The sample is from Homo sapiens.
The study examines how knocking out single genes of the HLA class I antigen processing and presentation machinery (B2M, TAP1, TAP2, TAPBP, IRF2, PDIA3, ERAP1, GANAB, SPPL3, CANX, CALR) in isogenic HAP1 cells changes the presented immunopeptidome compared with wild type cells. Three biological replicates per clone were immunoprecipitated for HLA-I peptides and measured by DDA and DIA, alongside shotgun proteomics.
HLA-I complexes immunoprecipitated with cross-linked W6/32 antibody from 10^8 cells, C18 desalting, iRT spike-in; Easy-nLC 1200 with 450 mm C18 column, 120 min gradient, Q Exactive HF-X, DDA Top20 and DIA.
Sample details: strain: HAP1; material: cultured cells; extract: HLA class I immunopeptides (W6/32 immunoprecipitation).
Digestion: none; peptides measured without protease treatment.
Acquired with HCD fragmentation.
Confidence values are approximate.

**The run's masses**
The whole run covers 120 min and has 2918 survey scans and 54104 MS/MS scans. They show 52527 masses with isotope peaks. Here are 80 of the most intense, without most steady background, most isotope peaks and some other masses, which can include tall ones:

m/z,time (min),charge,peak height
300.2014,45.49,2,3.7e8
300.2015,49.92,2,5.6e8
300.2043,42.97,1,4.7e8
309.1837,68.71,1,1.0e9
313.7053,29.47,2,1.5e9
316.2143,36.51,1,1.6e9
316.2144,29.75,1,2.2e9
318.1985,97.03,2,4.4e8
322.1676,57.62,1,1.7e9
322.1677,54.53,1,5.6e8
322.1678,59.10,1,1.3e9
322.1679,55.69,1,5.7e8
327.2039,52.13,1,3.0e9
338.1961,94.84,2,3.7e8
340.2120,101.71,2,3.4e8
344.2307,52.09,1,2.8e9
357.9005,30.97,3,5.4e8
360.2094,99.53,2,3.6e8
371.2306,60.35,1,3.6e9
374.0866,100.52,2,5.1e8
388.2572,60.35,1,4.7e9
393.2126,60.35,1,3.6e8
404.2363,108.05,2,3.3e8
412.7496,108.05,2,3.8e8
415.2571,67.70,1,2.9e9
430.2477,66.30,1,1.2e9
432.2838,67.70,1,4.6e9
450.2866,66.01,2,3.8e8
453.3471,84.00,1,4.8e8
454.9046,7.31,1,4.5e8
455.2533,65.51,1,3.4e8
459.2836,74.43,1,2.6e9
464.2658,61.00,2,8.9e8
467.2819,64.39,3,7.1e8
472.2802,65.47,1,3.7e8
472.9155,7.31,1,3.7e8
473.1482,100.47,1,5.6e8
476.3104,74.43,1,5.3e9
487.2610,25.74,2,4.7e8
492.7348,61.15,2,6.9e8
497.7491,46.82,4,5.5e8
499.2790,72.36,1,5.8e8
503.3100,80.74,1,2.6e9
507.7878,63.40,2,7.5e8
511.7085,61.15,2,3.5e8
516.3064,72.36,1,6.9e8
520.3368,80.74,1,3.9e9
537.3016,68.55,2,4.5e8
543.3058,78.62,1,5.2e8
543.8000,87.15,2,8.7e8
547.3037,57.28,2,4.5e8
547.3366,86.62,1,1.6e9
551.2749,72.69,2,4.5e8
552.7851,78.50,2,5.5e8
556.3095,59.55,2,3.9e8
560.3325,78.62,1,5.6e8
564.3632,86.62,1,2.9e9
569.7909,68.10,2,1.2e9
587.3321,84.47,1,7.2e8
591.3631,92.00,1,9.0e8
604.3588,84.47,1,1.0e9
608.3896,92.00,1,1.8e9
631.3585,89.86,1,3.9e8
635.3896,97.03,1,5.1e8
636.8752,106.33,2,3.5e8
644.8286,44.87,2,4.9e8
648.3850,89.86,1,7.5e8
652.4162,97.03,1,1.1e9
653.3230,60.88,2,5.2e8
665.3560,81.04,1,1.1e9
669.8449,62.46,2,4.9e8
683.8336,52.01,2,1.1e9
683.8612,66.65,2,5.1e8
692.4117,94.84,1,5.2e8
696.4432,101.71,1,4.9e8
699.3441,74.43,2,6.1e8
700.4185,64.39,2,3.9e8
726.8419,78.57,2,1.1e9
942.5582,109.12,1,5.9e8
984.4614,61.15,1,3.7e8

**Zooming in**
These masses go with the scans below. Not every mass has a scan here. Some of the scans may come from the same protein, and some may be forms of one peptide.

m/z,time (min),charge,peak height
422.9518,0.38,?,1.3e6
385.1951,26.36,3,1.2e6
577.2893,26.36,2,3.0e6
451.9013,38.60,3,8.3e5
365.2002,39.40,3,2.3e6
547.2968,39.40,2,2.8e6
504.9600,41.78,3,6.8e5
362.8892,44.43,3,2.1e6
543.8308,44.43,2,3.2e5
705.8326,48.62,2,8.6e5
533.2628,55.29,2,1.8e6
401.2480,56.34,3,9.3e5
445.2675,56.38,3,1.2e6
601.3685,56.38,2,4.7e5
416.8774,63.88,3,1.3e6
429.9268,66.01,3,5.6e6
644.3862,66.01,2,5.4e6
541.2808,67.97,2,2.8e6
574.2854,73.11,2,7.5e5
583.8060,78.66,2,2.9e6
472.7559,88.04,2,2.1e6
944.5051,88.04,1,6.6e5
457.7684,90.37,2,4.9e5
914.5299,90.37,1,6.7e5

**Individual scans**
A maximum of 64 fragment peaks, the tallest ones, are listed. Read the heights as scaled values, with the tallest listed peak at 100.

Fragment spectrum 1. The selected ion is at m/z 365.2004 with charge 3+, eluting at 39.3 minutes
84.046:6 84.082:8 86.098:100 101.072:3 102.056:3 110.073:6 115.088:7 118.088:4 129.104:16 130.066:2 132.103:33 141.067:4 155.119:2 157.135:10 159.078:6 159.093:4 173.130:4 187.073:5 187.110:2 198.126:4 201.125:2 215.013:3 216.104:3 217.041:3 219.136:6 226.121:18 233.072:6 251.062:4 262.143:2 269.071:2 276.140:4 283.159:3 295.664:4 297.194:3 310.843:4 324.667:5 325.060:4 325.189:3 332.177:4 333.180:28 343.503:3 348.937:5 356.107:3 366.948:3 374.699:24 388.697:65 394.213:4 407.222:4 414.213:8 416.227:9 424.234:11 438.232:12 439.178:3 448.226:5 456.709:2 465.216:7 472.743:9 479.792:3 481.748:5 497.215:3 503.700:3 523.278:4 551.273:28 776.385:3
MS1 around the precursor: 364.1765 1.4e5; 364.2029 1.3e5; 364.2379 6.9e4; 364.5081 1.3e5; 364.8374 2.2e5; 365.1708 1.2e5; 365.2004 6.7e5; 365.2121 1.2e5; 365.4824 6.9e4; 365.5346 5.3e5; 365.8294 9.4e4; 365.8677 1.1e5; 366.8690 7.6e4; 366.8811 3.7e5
Peptide matches:
#1 GEARHPQVSL (prob. 99%)
Source protein: Mastermind-like domain-containing protein 1 (MAMLD1, Q13495)
Assignments: y1 = 132.103 | y2 = 219.136 | b2 = 187.073 | b4 = 414.213 | b5 = 551.273 | b5++ = 276.140 | b6++ = 324.667 | b7 = 776.385 | b7++ = 388.697 | b8++ = 438.232 | b9++ = 481.748 | y2-H2O = 201.125 | y6-NH3++ = 332.177 | b9-H2O++ = 472.743 | a2 = 159.078 | a5 = 523.278 | internal VS = 187.110 | internal PQ-CO = 198.126 | internal PQ = 226.121 | internal PQV = 325.189 | imm E-H2O = 84.046 | imm L/I = 86.098 | imm Q = 101.072 | imm E = 102.056 | imm H = 110.073

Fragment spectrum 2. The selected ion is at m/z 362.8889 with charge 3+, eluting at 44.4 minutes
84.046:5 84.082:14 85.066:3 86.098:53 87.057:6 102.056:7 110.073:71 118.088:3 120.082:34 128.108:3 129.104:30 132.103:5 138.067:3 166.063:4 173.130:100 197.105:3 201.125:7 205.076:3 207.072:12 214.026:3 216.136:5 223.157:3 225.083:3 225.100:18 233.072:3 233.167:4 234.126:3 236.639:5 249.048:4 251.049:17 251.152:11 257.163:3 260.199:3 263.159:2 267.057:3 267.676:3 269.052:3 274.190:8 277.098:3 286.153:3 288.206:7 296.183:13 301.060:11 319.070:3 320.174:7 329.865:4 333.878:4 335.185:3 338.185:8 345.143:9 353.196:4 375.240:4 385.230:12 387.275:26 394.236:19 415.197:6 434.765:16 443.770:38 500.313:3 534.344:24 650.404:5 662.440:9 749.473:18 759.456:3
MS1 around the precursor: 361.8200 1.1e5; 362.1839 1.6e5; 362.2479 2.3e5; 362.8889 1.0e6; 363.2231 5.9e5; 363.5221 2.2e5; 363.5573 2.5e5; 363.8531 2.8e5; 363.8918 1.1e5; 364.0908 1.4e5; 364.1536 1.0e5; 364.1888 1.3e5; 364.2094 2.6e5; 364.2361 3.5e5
Peptide matches:
#1 SLHSKFIRV (prob. 90%)
#2 SLHSKLFRV (prob. 10%)
Source protein: Forkhead box protein O1 (FOXO1, Q12778)
Assignments, taking the likeliest candidate: y1 = 118.088 | y2 = 274.190 | y3 = 387.275 | y4 = 534.344 | y4++ = 267.676 | y5 = 662.440 | y6 = 749.473 | y6++ = 375.240 | y7++ = 443.770 | y7+++ = 296.183 | y8++ = 500.313 | y8+++ = 333.878 | b2 = 201.125 | b3 = 338.185 | y2-NH3 = 257.163 | y7-H2O++ = 434.765 | b3-H2O = 320.174 | a2 = 173.130 | internal HS-CO = 197.105 | internal SK = 216.136 | internal LH-CO = 223.157 | internal HS = 225.100 | internal LH = 251.152 | internal HSK-H2O = 335.185 | internal HSK = 353.196 | imm K-NH3 = 84.082 | imm L/I = 86.098 | imm H = 110.073 | imm F = 120.082

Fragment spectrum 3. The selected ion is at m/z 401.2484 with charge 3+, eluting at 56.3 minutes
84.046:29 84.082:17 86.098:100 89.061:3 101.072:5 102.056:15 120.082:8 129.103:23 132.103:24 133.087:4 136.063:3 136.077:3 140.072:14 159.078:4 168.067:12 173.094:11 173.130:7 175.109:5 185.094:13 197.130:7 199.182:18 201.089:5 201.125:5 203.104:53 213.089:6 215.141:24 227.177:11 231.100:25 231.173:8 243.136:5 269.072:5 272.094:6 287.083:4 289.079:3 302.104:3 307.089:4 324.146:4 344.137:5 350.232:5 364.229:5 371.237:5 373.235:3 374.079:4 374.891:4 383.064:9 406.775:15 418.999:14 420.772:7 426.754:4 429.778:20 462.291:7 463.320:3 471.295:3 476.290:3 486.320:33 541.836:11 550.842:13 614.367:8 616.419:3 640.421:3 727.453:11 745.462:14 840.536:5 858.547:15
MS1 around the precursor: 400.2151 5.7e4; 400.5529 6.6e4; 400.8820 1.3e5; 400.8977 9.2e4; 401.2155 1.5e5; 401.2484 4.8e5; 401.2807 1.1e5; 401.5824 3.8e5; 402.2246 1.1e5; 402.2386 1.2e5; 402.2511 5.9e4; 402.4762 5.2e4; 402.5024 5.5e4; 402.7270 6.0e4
Peptide matches:
#1 TEILERKTVL (prob. 99%)
Source protein: Sperm-associated antigen 16 protein (SPAG16, Q8N0X2)
Assignments: y1 = 132.103 | y2 = 231.173 | y5 = 616.419 | y6 = 745.462 | y6++ = 373.235 | y7 = 858.547 | y7++ = 429.778 | y8++ = 486.320 | y9++ = 550.842 | b2 = 231.100 | y6-H2O = 727.453 | y6-H2O++ = 364.229 | y7-H2O = 840.536 | y7-H2O++ = 420.772 | y9-H2O++ = 541.836 | b2-H2O = 213.089 | b7-H2O++ = 426.754 | a2 = 203.104 | internal TV-CO = 173.130 | internal IL-CO = 199.182 | internal TV = 201.125 | internal EI-CO = 215.141 | internal IL = 227.177 | internal EI = 243.136 | imm E-H2O = 84.046 | imm K-NH3 = 84.082 | imm L/I = 86.098 | imm E = 102.056

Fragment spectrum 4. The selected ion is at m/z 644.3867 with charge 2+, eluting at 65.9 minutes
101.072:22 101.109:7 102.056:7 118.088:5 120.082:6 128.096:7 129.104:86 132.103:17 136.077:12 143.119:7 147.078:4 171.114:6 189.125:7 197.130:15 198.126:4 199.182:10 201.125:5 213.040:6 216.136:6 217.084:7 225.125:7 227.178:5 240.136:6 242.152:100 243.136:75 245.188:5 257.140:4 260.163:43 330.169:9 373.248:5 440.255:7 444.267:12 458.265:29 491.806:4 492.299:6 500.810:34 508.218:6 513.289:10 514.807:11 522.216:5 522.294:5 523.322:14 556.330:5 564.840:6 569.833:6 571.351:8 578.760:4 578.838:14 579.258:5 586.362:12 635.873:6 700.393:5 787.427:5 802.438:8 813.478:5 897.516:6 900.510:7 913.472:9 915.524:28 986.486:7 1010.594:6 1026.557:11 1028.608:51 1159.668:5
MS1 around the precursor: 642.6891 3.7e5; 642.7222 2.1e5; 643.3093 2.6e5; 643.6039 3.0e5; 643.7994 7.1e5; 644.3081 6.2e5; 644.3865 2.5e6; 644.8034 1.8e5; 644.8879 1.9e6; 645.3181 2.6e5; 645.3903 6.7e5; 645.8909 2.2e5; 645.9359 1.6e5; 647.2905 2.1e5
Peptide matches:
#1 KSLEKSELIQL (prob. 99%)
Source protein: Exocyst complex component 7 (EXOC7, Q9UPT5)
Assignments: y1 = 132.103 | y2 = 260.163 | y3 = 373.248 | y10 = 1159.668 | b2 = 216.136 | b4 = 458.265 | b5 = 586.362 | b7 = 802.438 | b8 = 915.524 | b9 = 1028.608 | b9++ = 514.807 | b10++ = 578.838 | y2-H2O = 242.152 | y2-NH3 = 243.136 | y7-NH3 = 813.478 | b2-H2O = 198.126 | b4-H2O = 440.255 | b8-H2O = 897.516 | b9-H2O = 1010.594 | b10-H2O++ = 569.833 | a1 = 101.109 | parent-NH3++ = 635.873 | internal LI-CO = 199.182 | internal SL = 201.125 | internal SE = 217.084 | internal LI = 227.178 | internal SLE = 330.169 | imm Q = 101.072 | imm E = 102.056

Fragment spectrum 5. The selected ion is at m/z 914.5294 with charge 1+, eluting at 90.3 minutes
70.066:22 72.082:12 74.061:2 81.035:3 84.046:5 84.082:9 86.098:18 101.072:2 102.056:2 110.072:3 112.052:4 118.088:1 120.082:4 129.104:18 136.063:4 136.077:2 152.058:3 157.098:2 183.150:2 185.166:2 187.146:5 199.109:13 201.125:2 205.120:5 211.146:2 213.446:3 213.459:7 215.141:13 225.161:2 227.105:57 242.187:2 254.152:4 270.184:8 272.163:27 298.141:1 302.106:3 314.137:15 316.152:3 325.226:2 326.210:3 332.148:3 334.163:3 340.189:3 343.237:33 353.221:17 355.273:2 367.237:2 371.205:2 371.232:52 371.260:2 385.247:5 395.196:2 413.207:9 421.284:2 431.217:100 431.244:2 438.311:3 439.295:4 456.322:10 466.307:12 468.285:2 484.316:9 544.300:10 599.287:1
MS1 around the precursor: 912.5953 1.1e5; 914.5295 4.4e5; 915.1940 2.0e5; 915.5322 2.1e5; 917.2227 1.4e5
Peptide matches:
#1 TLGVIPESV (prob. 99%)
Source protein: Ubiquitin carboxyl-terminal hydrolase 48 (USP48, Q86UV5)
Assignments: y1 = 118.088 | y2 = 205.120 | y3 = 334.163 | y4 = 431.217 | y5 = 544.300 | b2 = 215.141 | b3 = 272.163 | b4 = 371.232 | b5 = 484.316 | y3-H2O = 316.152 | y4-H2O = 413.207 | b4-H2O = 353.221 | b5-H2O = 466.307 | a1 = 74.061 | a2 = 187.146 | a4 = 343.237 | a5 = 456.322 | internal GV-CO = 129.104 | internal GV = 157.098 | internal IP-CO = 183.150 | internal PE-CO = 199.109 | internal IP = 211.146 | internal PE = 227.105 | internal LGV = 270.184 | internal PES = 314.137 | internal IPE = 340.189 | internal GVIP = 367.237 | imm P = 70.066 | imm V = 72.082 | imm E-H2O = 84.046 | imm L/I = 86.098 | imm E = 102.056

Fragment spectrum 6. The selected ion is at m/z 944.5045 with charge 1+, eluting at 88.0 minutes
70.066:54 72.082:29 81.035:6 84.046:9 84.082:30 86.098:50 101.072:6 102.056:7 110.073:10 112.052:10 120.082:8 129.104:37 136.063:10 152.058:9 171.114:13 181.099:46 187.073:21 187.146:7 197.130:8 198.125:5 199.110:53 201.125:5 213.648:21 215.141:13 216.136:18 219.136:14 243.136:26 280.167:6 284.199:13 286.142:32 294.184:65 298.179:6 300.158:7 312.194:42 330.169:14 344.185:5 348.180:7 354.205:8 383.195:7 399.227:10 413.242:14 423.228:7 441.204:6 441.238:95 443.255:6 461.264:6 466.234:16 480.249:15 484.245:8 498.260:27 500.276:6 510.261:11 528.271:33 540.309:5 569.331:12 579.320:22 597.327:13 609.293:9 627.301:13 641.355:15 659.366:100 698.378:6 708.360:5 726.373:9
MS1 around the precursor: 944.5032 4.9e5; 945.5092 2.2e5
Peptide matches:
#1 GEVPTIESL (prob. 98%)
Source protein: Ras GTPase-activating-like protein IQGAP1 (IQGAP1, P46940)
Assignments: y2 = 219.136 | y3 = 348.180 | y4 = 461.264 | y6 = 659.366 | b2 = 187.073 | b3 = 286.142 | b4 = 383.195 | b5 = 484.245 | b6 = 597.327 | b7 = 726.373 | y2-H2O = 201.125 | y3-H2O = 330.169 | y4-H2O = 443.255 | y6-H2O = 641.355 | b5-H2O = 466.234 | b6-H2O = 579.320 | b7-H2O = 708.360 | a6 = 569.331 | a7 = 698.378 | internal VPT-H2O = 280.167 | internal PTI-H2O = 294.184 | internal VPT = 298.179 | internal PTI = 312.194 | internal TIE = 344.185 | internal PTIE = 441.238 | internal PTIES = 528.271 | imm P = 70.066 | imm V = 72.082 | imm E-H2O = 84.046 | imm L/I = 86.098 | imm E = 102.056

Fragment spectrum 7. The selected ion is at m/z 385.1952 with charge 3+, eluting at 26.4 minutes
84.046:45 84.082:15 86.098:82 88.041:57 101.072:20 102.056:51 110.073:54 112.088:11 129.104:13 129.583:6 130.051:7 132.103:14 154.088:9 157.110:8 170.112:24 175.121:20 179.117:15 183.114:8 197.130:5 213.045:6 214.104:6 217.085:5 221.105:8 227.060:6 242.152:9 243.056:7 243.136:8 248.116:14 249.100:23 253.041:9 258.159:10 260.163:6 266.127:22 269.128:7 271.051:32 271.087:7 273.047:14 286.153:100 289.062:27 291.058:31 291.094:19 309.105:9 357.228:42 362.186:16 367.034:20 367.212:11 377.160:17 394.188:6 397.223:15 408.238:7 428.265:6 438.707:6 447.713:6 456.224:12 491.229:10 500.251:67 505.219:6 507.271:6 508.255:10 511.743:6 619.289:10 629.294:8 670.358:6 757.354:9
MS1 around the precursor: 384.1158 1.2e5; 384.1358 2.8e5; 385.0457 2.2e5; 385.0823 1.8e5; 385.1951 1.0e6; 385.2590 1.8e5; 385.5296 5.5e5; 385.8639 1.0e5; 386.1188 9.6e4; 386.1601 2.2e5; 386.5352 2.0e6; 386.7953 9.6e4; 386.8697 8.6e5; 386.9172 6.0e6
Peptide matches:
#1 REVDEQHQL (prob. 99%)
Source protein: Probable E3 ubiquitin-protein ligase HERC1 (HERC1, Q15751)
Assignments: y1 = 132.103 | y2 = 260.163 | y3 = 397.223 | b2 = 286.153 | b4 = 500.251 | b5 = 629.294 | b6 = 757.354 | b7++ = 447.713 | b8++ = 511.743 | y2-H2O = 242.152 | y2-NH3 = 243.136 | y4-H2O = 507.271 | y4-NH3 = 508.255 | b2-NH3 = 269.128 | b3-H2O = 367.212 | b7-H2O++ = 438.707 | a2 = 258.159 | a3 = 357.228 | internal QHQ = 394.188 | imm E-H2O = 84.046 | imm L/I = 86.098 | imm D = 88.041 | imm Q = 101.072 | imm E = 102.056 | imm H = 110.073 | imm R-NH3 = 112.088

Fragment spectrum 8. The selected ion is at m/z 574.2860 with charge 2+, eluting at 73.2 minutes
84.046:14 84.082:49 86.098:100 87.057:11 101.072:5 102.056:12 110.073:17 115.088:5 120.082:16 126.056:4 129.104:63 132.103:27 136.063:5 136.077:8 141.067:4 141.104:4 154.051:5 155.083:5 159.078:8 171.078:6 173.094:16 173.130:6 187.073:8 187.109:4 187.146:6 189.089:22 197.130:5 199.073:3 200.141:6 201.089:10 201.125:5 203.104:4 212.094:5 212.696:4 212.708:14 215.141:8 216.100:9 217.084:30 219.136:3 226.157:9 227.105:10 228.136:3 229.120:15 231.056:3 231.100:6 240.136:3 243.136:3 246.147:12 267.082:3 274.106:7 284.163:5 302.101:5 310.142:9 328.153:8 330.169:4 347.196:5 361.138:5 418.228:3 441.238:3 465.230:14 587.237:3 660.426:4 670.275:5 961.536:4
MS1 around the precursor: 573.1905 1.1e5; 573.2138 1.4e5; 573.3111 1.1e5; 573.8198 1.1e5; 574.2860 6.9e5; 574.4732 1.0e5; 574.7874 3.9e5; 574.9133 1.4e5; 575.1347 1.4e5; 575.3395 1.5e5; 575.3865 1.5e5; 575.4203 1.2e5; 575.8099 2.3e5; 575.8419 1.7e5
Peptide matches:
#1 SEGSPETLTNL (prob. 99%)
Source protein: Very-long-chain (3R)-3-hydroxyacyl-CoA dehydratase 3 (HACD3, Q9P035)
Assignments: y1 = 132.103 | y2 = 246.147 | y3 = 347.196 | b2 = 217.084 | b3 = 274.106 | b4 = 361.138 | b6 = 587.237 | y2-H2O = 228.136 | y2-NH3 = 229.120 | y3-NH3 = 330.169 | b2-H2O = 199.073 | b7-H2O = 670.275 | a2 = 189.089 | internal PET-H2O = 310.142 | internal PET = 328.153 | internal PETL = 441.238 | imm E-H2O = 84.046 | imm L/I = 86.098 | imm N = 87.057 | imm E = 102.056

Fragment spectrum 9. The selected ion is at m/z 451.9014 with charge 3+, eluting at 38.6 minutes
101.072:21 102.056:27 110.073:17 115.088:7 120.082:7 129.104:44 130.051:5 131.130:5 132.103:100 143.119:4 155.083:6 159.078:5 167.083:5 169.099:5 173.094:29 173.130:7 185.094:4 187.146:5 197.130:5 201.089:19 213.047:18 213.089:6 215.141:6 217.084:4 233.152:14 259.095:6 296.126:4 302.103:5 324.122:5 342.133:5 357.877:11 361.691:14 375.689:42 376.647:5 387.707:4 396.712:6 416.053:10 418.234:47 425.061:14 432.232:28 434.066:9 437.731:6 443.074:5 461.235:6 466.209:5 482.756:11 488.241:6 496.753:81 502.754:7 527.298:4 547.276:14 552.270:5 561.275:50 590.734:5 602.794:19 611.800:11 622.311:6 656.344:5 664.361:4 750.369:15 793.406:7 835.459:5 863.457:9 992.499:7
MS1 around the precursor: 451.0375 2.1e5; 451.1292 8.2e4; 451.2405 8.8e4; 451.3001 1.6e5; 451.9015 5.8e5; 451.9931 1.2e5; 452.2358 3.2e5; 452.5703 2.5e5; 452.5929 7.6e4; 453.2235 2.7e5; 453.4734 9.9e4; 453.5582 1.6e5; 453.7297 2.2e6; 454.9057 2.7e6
Peptide matches:
#1 AEQHRQIEETL (prob. 99%)
Source protein: Hexokinase-1 (HK1, P19367)
Assignments: y1 = 132.103 | y2 = 233.152 | b2 = 201.089 | b4 = 466.209 | b5 = 622.311 | b6 = 750.369 | b6++ = 375.689 | b7 = 863.457 | b7++ = 432.232 | b8 = 992.499 | b8++ = 496.753 | b9++ = 561.275 | b10++ = 611.800 | y2-H2O = 215.141 | b8-NH3++ = 488.241 | b9-H2O++ = 552.270 | b10-H2O++ = 602.794 | a2 = 173.094 | a7 = 835.459 | internal EE = 259.095 | internal RQIE = 527.298 | imm Q = 101.072 | imm E = 102.056 | imm H = 110.073

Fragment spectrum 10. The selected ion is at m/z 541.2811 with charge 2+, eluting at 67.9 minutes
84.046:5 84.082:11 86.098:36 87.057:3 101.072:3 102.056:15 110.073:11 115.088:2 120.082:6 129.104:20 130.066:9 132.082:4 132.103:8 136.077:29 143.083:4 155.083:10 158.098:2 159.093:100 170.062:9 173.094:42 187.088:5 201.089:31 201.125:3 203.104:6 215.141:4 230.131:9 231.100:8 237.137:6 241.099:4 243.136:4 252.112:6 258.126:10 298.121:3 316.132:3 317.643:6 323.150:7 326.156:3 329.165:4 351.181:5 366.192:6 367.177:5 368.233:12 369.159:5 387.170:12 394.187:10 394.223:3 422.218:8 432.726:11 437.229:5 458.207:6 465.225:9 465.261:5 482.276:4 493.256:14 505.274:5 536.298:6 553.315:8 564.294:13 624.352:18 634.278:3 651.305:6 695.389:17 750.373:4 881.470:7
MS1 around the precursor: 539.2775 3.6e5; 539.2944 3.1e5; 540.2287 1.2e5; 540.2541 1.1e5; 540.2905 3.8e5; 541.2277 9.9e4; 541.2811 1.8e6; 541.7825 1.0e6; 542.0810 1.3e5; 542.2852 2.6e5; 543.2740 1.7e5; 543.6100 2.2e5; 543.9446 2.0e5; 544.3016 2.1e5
Peptide matches:
#1 AEWAAANHVL (prob. 99%)
Source protein: Probable E3 ubiquitin-protein ligase HERC1 (HERC1, Q15751)
Assignments: y1 = 132.103 | y3 = 368.233 | y4 = 482.276 | y5 = 553.315 | y6 = 624.352 | y7 = 695.389 | y8 = 881.470 | b2 = 201.089 | b3 = 387.170 | b4 = 458.207 | y8-NH3++ = 432.726 | b3-H2O = 369.159 | a2 = 173.094 | internal AA-CO = 115.088 | internal AA = 143.083 | internal WA-CO = 230.131 | internal HV = 237.137 | internal NH = 252.112 | internal WA = 258.126 | internal EW-H2O = 298.121 | internal EW = 316.132 | internal ANH = 323.150 | internal WAA = 329.165 | internal NHV = 351.181 | internal AANH = 394.187 | internal ANHV = 422.218 | imm E-H2O = 84.046 | imm L/I = 86.098 | imm N = 87.057 | imm E = 102.056 | imm H = 110.073 | imm W = 159.093

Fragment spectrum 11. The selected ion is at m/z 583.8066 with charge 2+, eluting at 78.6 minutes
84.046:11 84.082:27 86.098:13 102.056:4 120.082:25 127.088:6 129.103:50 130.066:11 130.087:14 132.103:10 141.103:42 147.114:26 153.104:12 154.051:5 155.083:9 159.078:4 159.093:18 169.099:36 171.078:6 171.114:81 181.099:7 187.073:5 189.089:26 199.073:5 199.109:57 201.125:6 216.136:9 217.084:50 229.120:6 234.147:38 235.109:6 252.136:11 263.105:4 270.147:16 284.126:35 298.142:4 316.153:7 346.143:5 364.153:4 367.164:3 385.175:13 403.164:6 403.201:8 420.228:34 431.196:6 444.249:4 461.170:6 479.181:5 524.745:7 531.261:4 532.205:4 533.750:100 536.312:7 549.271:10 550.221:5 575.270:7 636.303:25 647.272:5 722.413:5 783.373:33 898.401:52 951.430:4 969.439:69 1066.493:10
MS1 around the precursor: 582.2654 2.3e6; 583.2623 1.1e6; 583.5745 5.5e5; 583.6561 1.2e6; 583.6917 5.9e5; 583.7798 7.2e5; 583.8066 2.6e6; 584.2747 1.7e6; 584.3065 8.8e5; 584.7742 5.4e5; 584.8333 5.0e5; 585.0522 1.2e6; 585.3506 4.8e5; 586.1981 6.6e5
Peptide matches:
#1 SEVESVKEFL (prob. 90%)
Source protein: cAMP-dependent protein kinase catalytic subunit beta (PRKACB, P22694)
Assignments: y1 = 132.103 | y4 = 536.312 | y6 = 722.413 | b2 = 217.084 | b3 = 316.153 | b2-H2O = 199.073 | b3-H2O = 298.142 | a2 = 189.089 | imm E-H2O = 84.046 | imm K-NH3 = 84.082 | imm L/I = 86.098 | imm E = 102.056 | imm F = 120.082

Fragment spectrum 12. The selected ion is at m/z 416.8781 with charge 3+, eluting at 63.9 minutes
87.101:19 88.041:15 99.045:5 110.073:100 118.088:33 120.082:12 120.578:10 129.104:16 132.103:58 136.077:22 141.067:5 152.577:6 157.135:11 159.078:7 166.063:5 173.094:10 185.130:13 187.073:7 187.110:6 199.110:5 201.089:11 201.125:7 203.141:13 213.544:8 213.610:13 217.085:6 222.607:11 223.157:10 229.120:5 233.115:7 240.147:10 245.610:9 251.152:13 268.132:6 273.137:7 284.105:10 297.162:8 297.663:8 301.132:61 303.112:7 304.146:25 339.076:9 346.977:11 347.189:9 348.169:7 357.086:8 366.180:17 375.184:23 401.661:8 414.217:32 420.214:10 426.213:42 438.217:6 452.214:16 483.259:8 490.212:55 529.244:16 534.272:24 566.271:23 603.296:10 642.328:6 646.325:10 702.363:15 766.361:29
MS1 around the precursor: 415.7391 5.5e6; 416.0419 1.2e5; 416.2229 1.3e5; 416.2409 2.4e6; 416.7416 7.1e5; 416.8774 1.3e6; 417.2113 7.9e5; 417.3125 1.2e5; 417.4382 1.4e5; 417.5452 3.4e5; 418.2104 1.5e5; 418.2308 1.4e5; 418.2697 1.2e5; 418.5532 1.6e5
Peptide matches:
#1 RM[Oxidation]ADIYHIDV (prob. 99%)
Source protein: F-box only protein 30 (FBXO30, Q8TB52)
Assignments: y1 = 118.088 | y2 = 233.115 | y4 = 483.259 | y5 = 646.325 | b2 = 304.146 | b2++ = 152.577 | b3 = 375.184 | b4 = 490.212 | b4++ = 245.610 | b5 = 603.296 | b6 = 766.361 | b7++ = 452.214 | b9++ = 566.271 | b2-CH4SO = 240.147 | b4-CH4SO = 426.213 | b6-CH4SO = 702.363 | a3 = 347.189 | internal HID = 366.180 | internal IYH = 414.217 | internal DIYH = 529.244 | imm D = 88.041 | imm H = 110.073 | imm Y = 136.077

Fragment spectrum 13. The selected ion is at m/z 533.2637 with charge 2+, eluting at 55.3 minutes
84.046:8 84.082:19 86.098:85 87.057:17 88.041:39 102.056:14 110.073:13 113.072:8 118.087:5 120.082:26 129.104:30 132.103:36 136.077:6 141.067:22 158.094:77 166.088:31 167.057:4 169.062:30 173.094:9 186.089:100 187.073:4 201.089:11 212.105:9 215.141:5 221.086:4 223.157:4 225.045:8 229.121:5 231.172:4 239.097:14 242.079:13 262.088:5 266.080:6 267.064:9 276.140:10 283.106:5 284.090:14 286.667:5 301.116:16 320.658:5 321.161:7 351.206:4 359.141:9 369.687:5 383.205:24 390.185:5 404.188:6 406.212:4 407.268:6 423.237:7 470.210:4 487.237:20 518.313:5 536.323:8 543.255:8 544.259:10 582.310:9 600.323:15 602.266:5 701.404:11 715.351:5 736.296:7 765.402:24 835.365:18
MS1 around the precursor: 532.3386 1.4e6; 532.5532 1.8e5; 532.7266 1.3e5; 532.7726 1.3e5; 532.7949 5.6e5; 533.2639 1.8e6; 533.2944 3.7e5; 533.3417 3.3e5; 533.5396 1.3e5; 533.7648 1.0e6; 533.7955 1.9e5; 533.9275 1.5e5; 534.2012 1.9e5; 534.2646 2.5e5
Peptide matches:
#1 NADPNM[Oxidation]KLF (prob. 98%)
Source protein: Far upstream element-binding protein 1 (FUBP1, Q96AE4)
Assignments: y1 = 166.088 | y3 = 407.268 | y6 = 765.402 | y6++ = 383.205 | b2 = 186.089 | b3 = 301.116 | y6-CH4SO = 701.404 | y6-CH4SO++ = 351.206 | b2-NH3 = 169.062 | b3-H2O = 283.106 | b3-NH3 = 284.090 | a1 = 87.057 | a2 = 158.094 | internal AD = 187.073 | internal PN = 212.105 | internal NM[Oxidation] = 262.088 | internal M[Oxidation]K = 276.140 | internal PNM[Oxidation] = 359.141 | internal NM[Oxidation]K = 390.185 | internal PNM[Oxidation]K = 487.237 | internal PNM[Oxidation]KL = 600.323 | imm K-NH3 = 84.082 | imm L/I = 86.098 | imm D = 88.041 | imm F = 120.082

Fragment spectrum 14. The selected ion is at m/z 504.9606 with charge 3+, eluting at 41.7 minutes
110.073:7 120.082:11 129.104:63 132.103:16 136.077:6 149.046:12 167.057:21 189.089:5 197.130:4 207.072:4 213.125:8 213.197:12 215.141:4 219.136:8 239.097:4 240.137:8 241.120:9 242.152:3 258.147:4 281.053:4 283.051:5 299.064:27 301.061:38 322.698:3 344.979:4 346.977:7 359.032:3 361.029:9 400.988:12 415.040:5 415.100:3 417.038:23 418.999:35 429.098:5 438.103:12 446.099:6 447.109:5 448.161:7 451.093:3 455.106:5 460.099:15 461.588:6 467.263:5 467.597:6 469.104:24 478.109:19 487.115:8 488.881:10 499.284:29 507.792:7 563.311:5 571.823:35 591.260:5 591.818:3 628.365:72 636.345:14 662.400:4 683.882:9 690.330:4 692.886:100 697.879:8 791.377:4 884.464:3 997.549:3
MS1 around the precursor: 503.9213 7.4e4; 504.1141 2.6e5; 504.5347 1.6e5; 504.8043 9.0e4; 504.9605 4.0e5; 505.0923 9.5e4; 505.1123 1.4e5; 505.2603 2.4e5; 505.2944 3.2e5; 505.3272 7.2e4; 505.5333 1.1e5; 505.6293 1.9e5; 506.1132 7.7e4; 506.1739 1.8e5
Peptide matches:
#1 KEIQLQERERAL (prob. 99%)
Source protein: Serine/threonine-protein kinase Nek2 (NEK2, P51955)
Assignments: y1 = 132.103 | y5++ = 322.698 | y8++ = 507.792 | y9++ = 571.823 | y10++ = 628.365 | y11++ = 692.886 | b2 = 258.147 | y7-NH3 = 884.464 | y8-NH3 = 997.549 | y9-NH3++ = 563.311 | y11-H2O++ = 683.882 | b2-H2O = 240.137 | b2-NH3 = 241.120

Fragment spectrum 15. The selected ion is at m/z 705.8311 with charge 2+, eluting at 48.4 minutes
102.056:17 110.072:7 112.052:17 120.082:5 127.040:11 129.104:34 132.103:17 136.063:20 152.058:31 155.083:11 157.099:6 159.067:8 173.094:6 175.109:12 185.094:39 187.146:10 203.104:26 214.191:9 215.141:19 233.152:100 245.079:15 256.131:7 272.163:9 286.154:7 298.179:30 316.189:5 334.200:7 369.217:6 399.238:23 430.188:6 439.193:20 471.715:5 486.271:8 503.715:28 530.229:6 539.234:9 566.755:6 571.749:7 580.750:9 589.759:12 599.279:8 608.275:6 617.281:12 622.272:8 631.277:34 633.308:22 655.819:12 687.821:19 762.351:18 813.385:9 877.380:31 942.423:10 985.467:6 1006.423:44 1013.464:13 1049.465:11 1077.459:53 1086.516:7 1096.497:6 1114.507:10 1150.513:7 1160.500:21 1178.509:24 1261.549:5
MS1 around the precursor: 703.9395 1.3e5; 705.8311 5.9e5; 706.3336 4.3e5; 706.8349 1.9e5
Peptide matches:
#1 REISM[Oxidation]EDEATTL (prob. 99%)
Source protein: Ras GTPase-activating protein 1 (RASA1, P20936)
Assignments: y1 = 132.103 | y2 = 233.152 | y3 = 334.200 | b2 = 286.154 | b3 = 399.238 | b4 = 486.271 | b5 = 633.308 | b6 = 762.351 | b7 = 877.380 | b7++ = 439.193 | b8 = 1006.423 | b8++ = 503.715 | b9 = 1077.459 | b9++ = 539.234 | b10 = 1178.509 | b10++ = 589.759 | y2-H2O = 215.141 | y3-H2O = 316.189 | b7-CH4SO = 813.385 | b7-H2O++ = 430.188 | b8-CH4SO = 942.423 | b9-CH4SO = 1013.464 | b9-H2O++ = 530.229 | b10-CH4SO = 1114.507 | b10-H2O = 1160.500 | b10-H2O++ = 580.750 | b11-H2O = 1261.549 | a9 = 1049.465 | a10 = 1150.513 | internal AT-H2O = 155.083 | internal AT = 173.094 | internal TT-CO = 175.109 | internal TT-H2O = 185.094 | internal TT = 203.104 | internal ED = 245.079 | imm E = 102.056

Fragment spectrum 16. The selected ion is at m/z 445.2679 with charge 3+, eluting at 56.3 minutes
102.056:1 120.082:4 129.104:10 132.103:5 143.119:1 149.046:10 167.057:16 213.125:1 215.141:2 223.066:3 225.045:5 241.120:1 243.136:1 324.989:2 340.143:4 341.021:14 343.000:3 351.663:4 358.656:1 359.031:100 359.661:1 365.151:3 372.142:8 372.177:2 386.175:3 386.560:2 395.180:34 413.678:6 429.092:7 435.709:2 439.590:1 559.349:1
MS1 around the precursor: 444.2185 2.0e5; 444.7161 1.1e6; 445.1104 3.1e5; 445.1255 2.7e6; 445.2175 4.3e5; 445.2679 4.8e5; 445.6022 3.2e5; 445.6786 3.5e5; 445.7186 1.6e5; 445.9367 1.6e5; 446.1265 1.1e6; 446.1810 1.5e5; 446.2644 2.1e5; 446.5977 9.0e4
Peptide matches:
#1 KELEFKGKEIL (prob. 60%)
Source protein: Protein FAM184A (FAM184A, Q8NB25), if the peptide is right
Assignments: y1 = 132.103 | y5 = 559.349 | b2-NH3 = 241.120 | parent-NH3+++ = 439.590 | imm E = 102.056 | imm F = 120.082

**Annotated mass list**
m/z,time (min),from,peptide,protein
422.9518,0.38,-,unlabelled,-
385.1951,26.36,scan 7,REVDEQHQL,HERC1
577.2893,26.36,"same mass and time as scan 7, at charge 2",REVDEQHQL,HERC1
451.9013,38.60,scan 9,AEQHRQIEETL,HK1
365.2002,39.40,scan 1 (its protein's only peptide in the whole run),GEARHPQVSL,MAMLD1 (rests on one peptide)
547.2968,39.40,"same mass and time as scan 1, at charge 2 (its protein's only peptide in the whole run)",GEARHPQVSL,MAMLD1 (rests on one peptide)
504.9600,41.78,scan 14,KEIQLQERERAL,NEK2
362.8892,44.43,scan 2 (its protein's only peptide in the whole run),SLHSKFIRV,FOXO1 (rests on one peptide)
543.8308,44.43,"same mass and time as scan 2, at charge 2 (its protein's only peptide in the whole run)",SLHSKFIRV,FOXO1 (rests on one peptide)
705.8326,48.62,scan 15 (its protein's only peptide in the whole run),REISM[Oxidation]EDEATTL,RASA1 (rests on one peptide)
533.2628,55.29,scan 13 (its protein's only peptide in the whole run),NADPNM[Oxidation]KLF,FUBP1 (rests on one peptide)
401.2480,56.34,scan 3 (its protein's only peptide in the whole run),TEILERKTVL,SPAG16 (rests on one peptide)
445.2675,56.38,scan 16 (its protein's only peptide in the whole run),KELEFKGKEIL (uncertain),"FAM184A, if the peptide is right (rests on one peptide)"
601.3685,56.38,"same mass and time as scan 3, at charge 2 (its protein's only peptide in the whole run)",TEILERKTVL,SPAG16 (rests on one peptide)
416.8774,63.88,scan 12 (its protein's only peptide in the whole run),RM[Oxidation]ADIYHIDV,FBXO30 (rests on one peptide)
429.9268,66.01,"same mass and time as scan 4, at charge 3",KSLEKSELIQL,EXOC7
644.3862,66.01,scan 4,KSLEKSELIQL,EXOC7
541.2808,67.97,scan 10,AEWAAANHVL,HERC1
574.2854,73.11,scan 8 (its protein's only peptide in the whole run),SEGSPETLTNL,HACD3 (rests on one peptide)
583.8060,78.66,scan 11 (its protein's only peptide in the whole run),SEVESVKEFL,PRKACB (rests on one peptide)
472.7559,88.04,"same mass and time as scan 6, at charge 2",GEVPTIESL,IQGAP1
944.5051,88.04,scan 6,GEVPTIESL,IQGAP1
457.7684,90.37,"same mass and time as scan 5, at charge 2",TLGVIPESV,USP48
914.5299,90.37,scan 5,TLGVIPESV,USP48

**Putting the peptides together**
- Scans 7 and 10: 2 peptides of Probable E3 ubiquitin-protein ligase HERC1 (HERC1, Q15751). These scans cover residues 3820-3829 and 4745-4753 of its 4861 residues.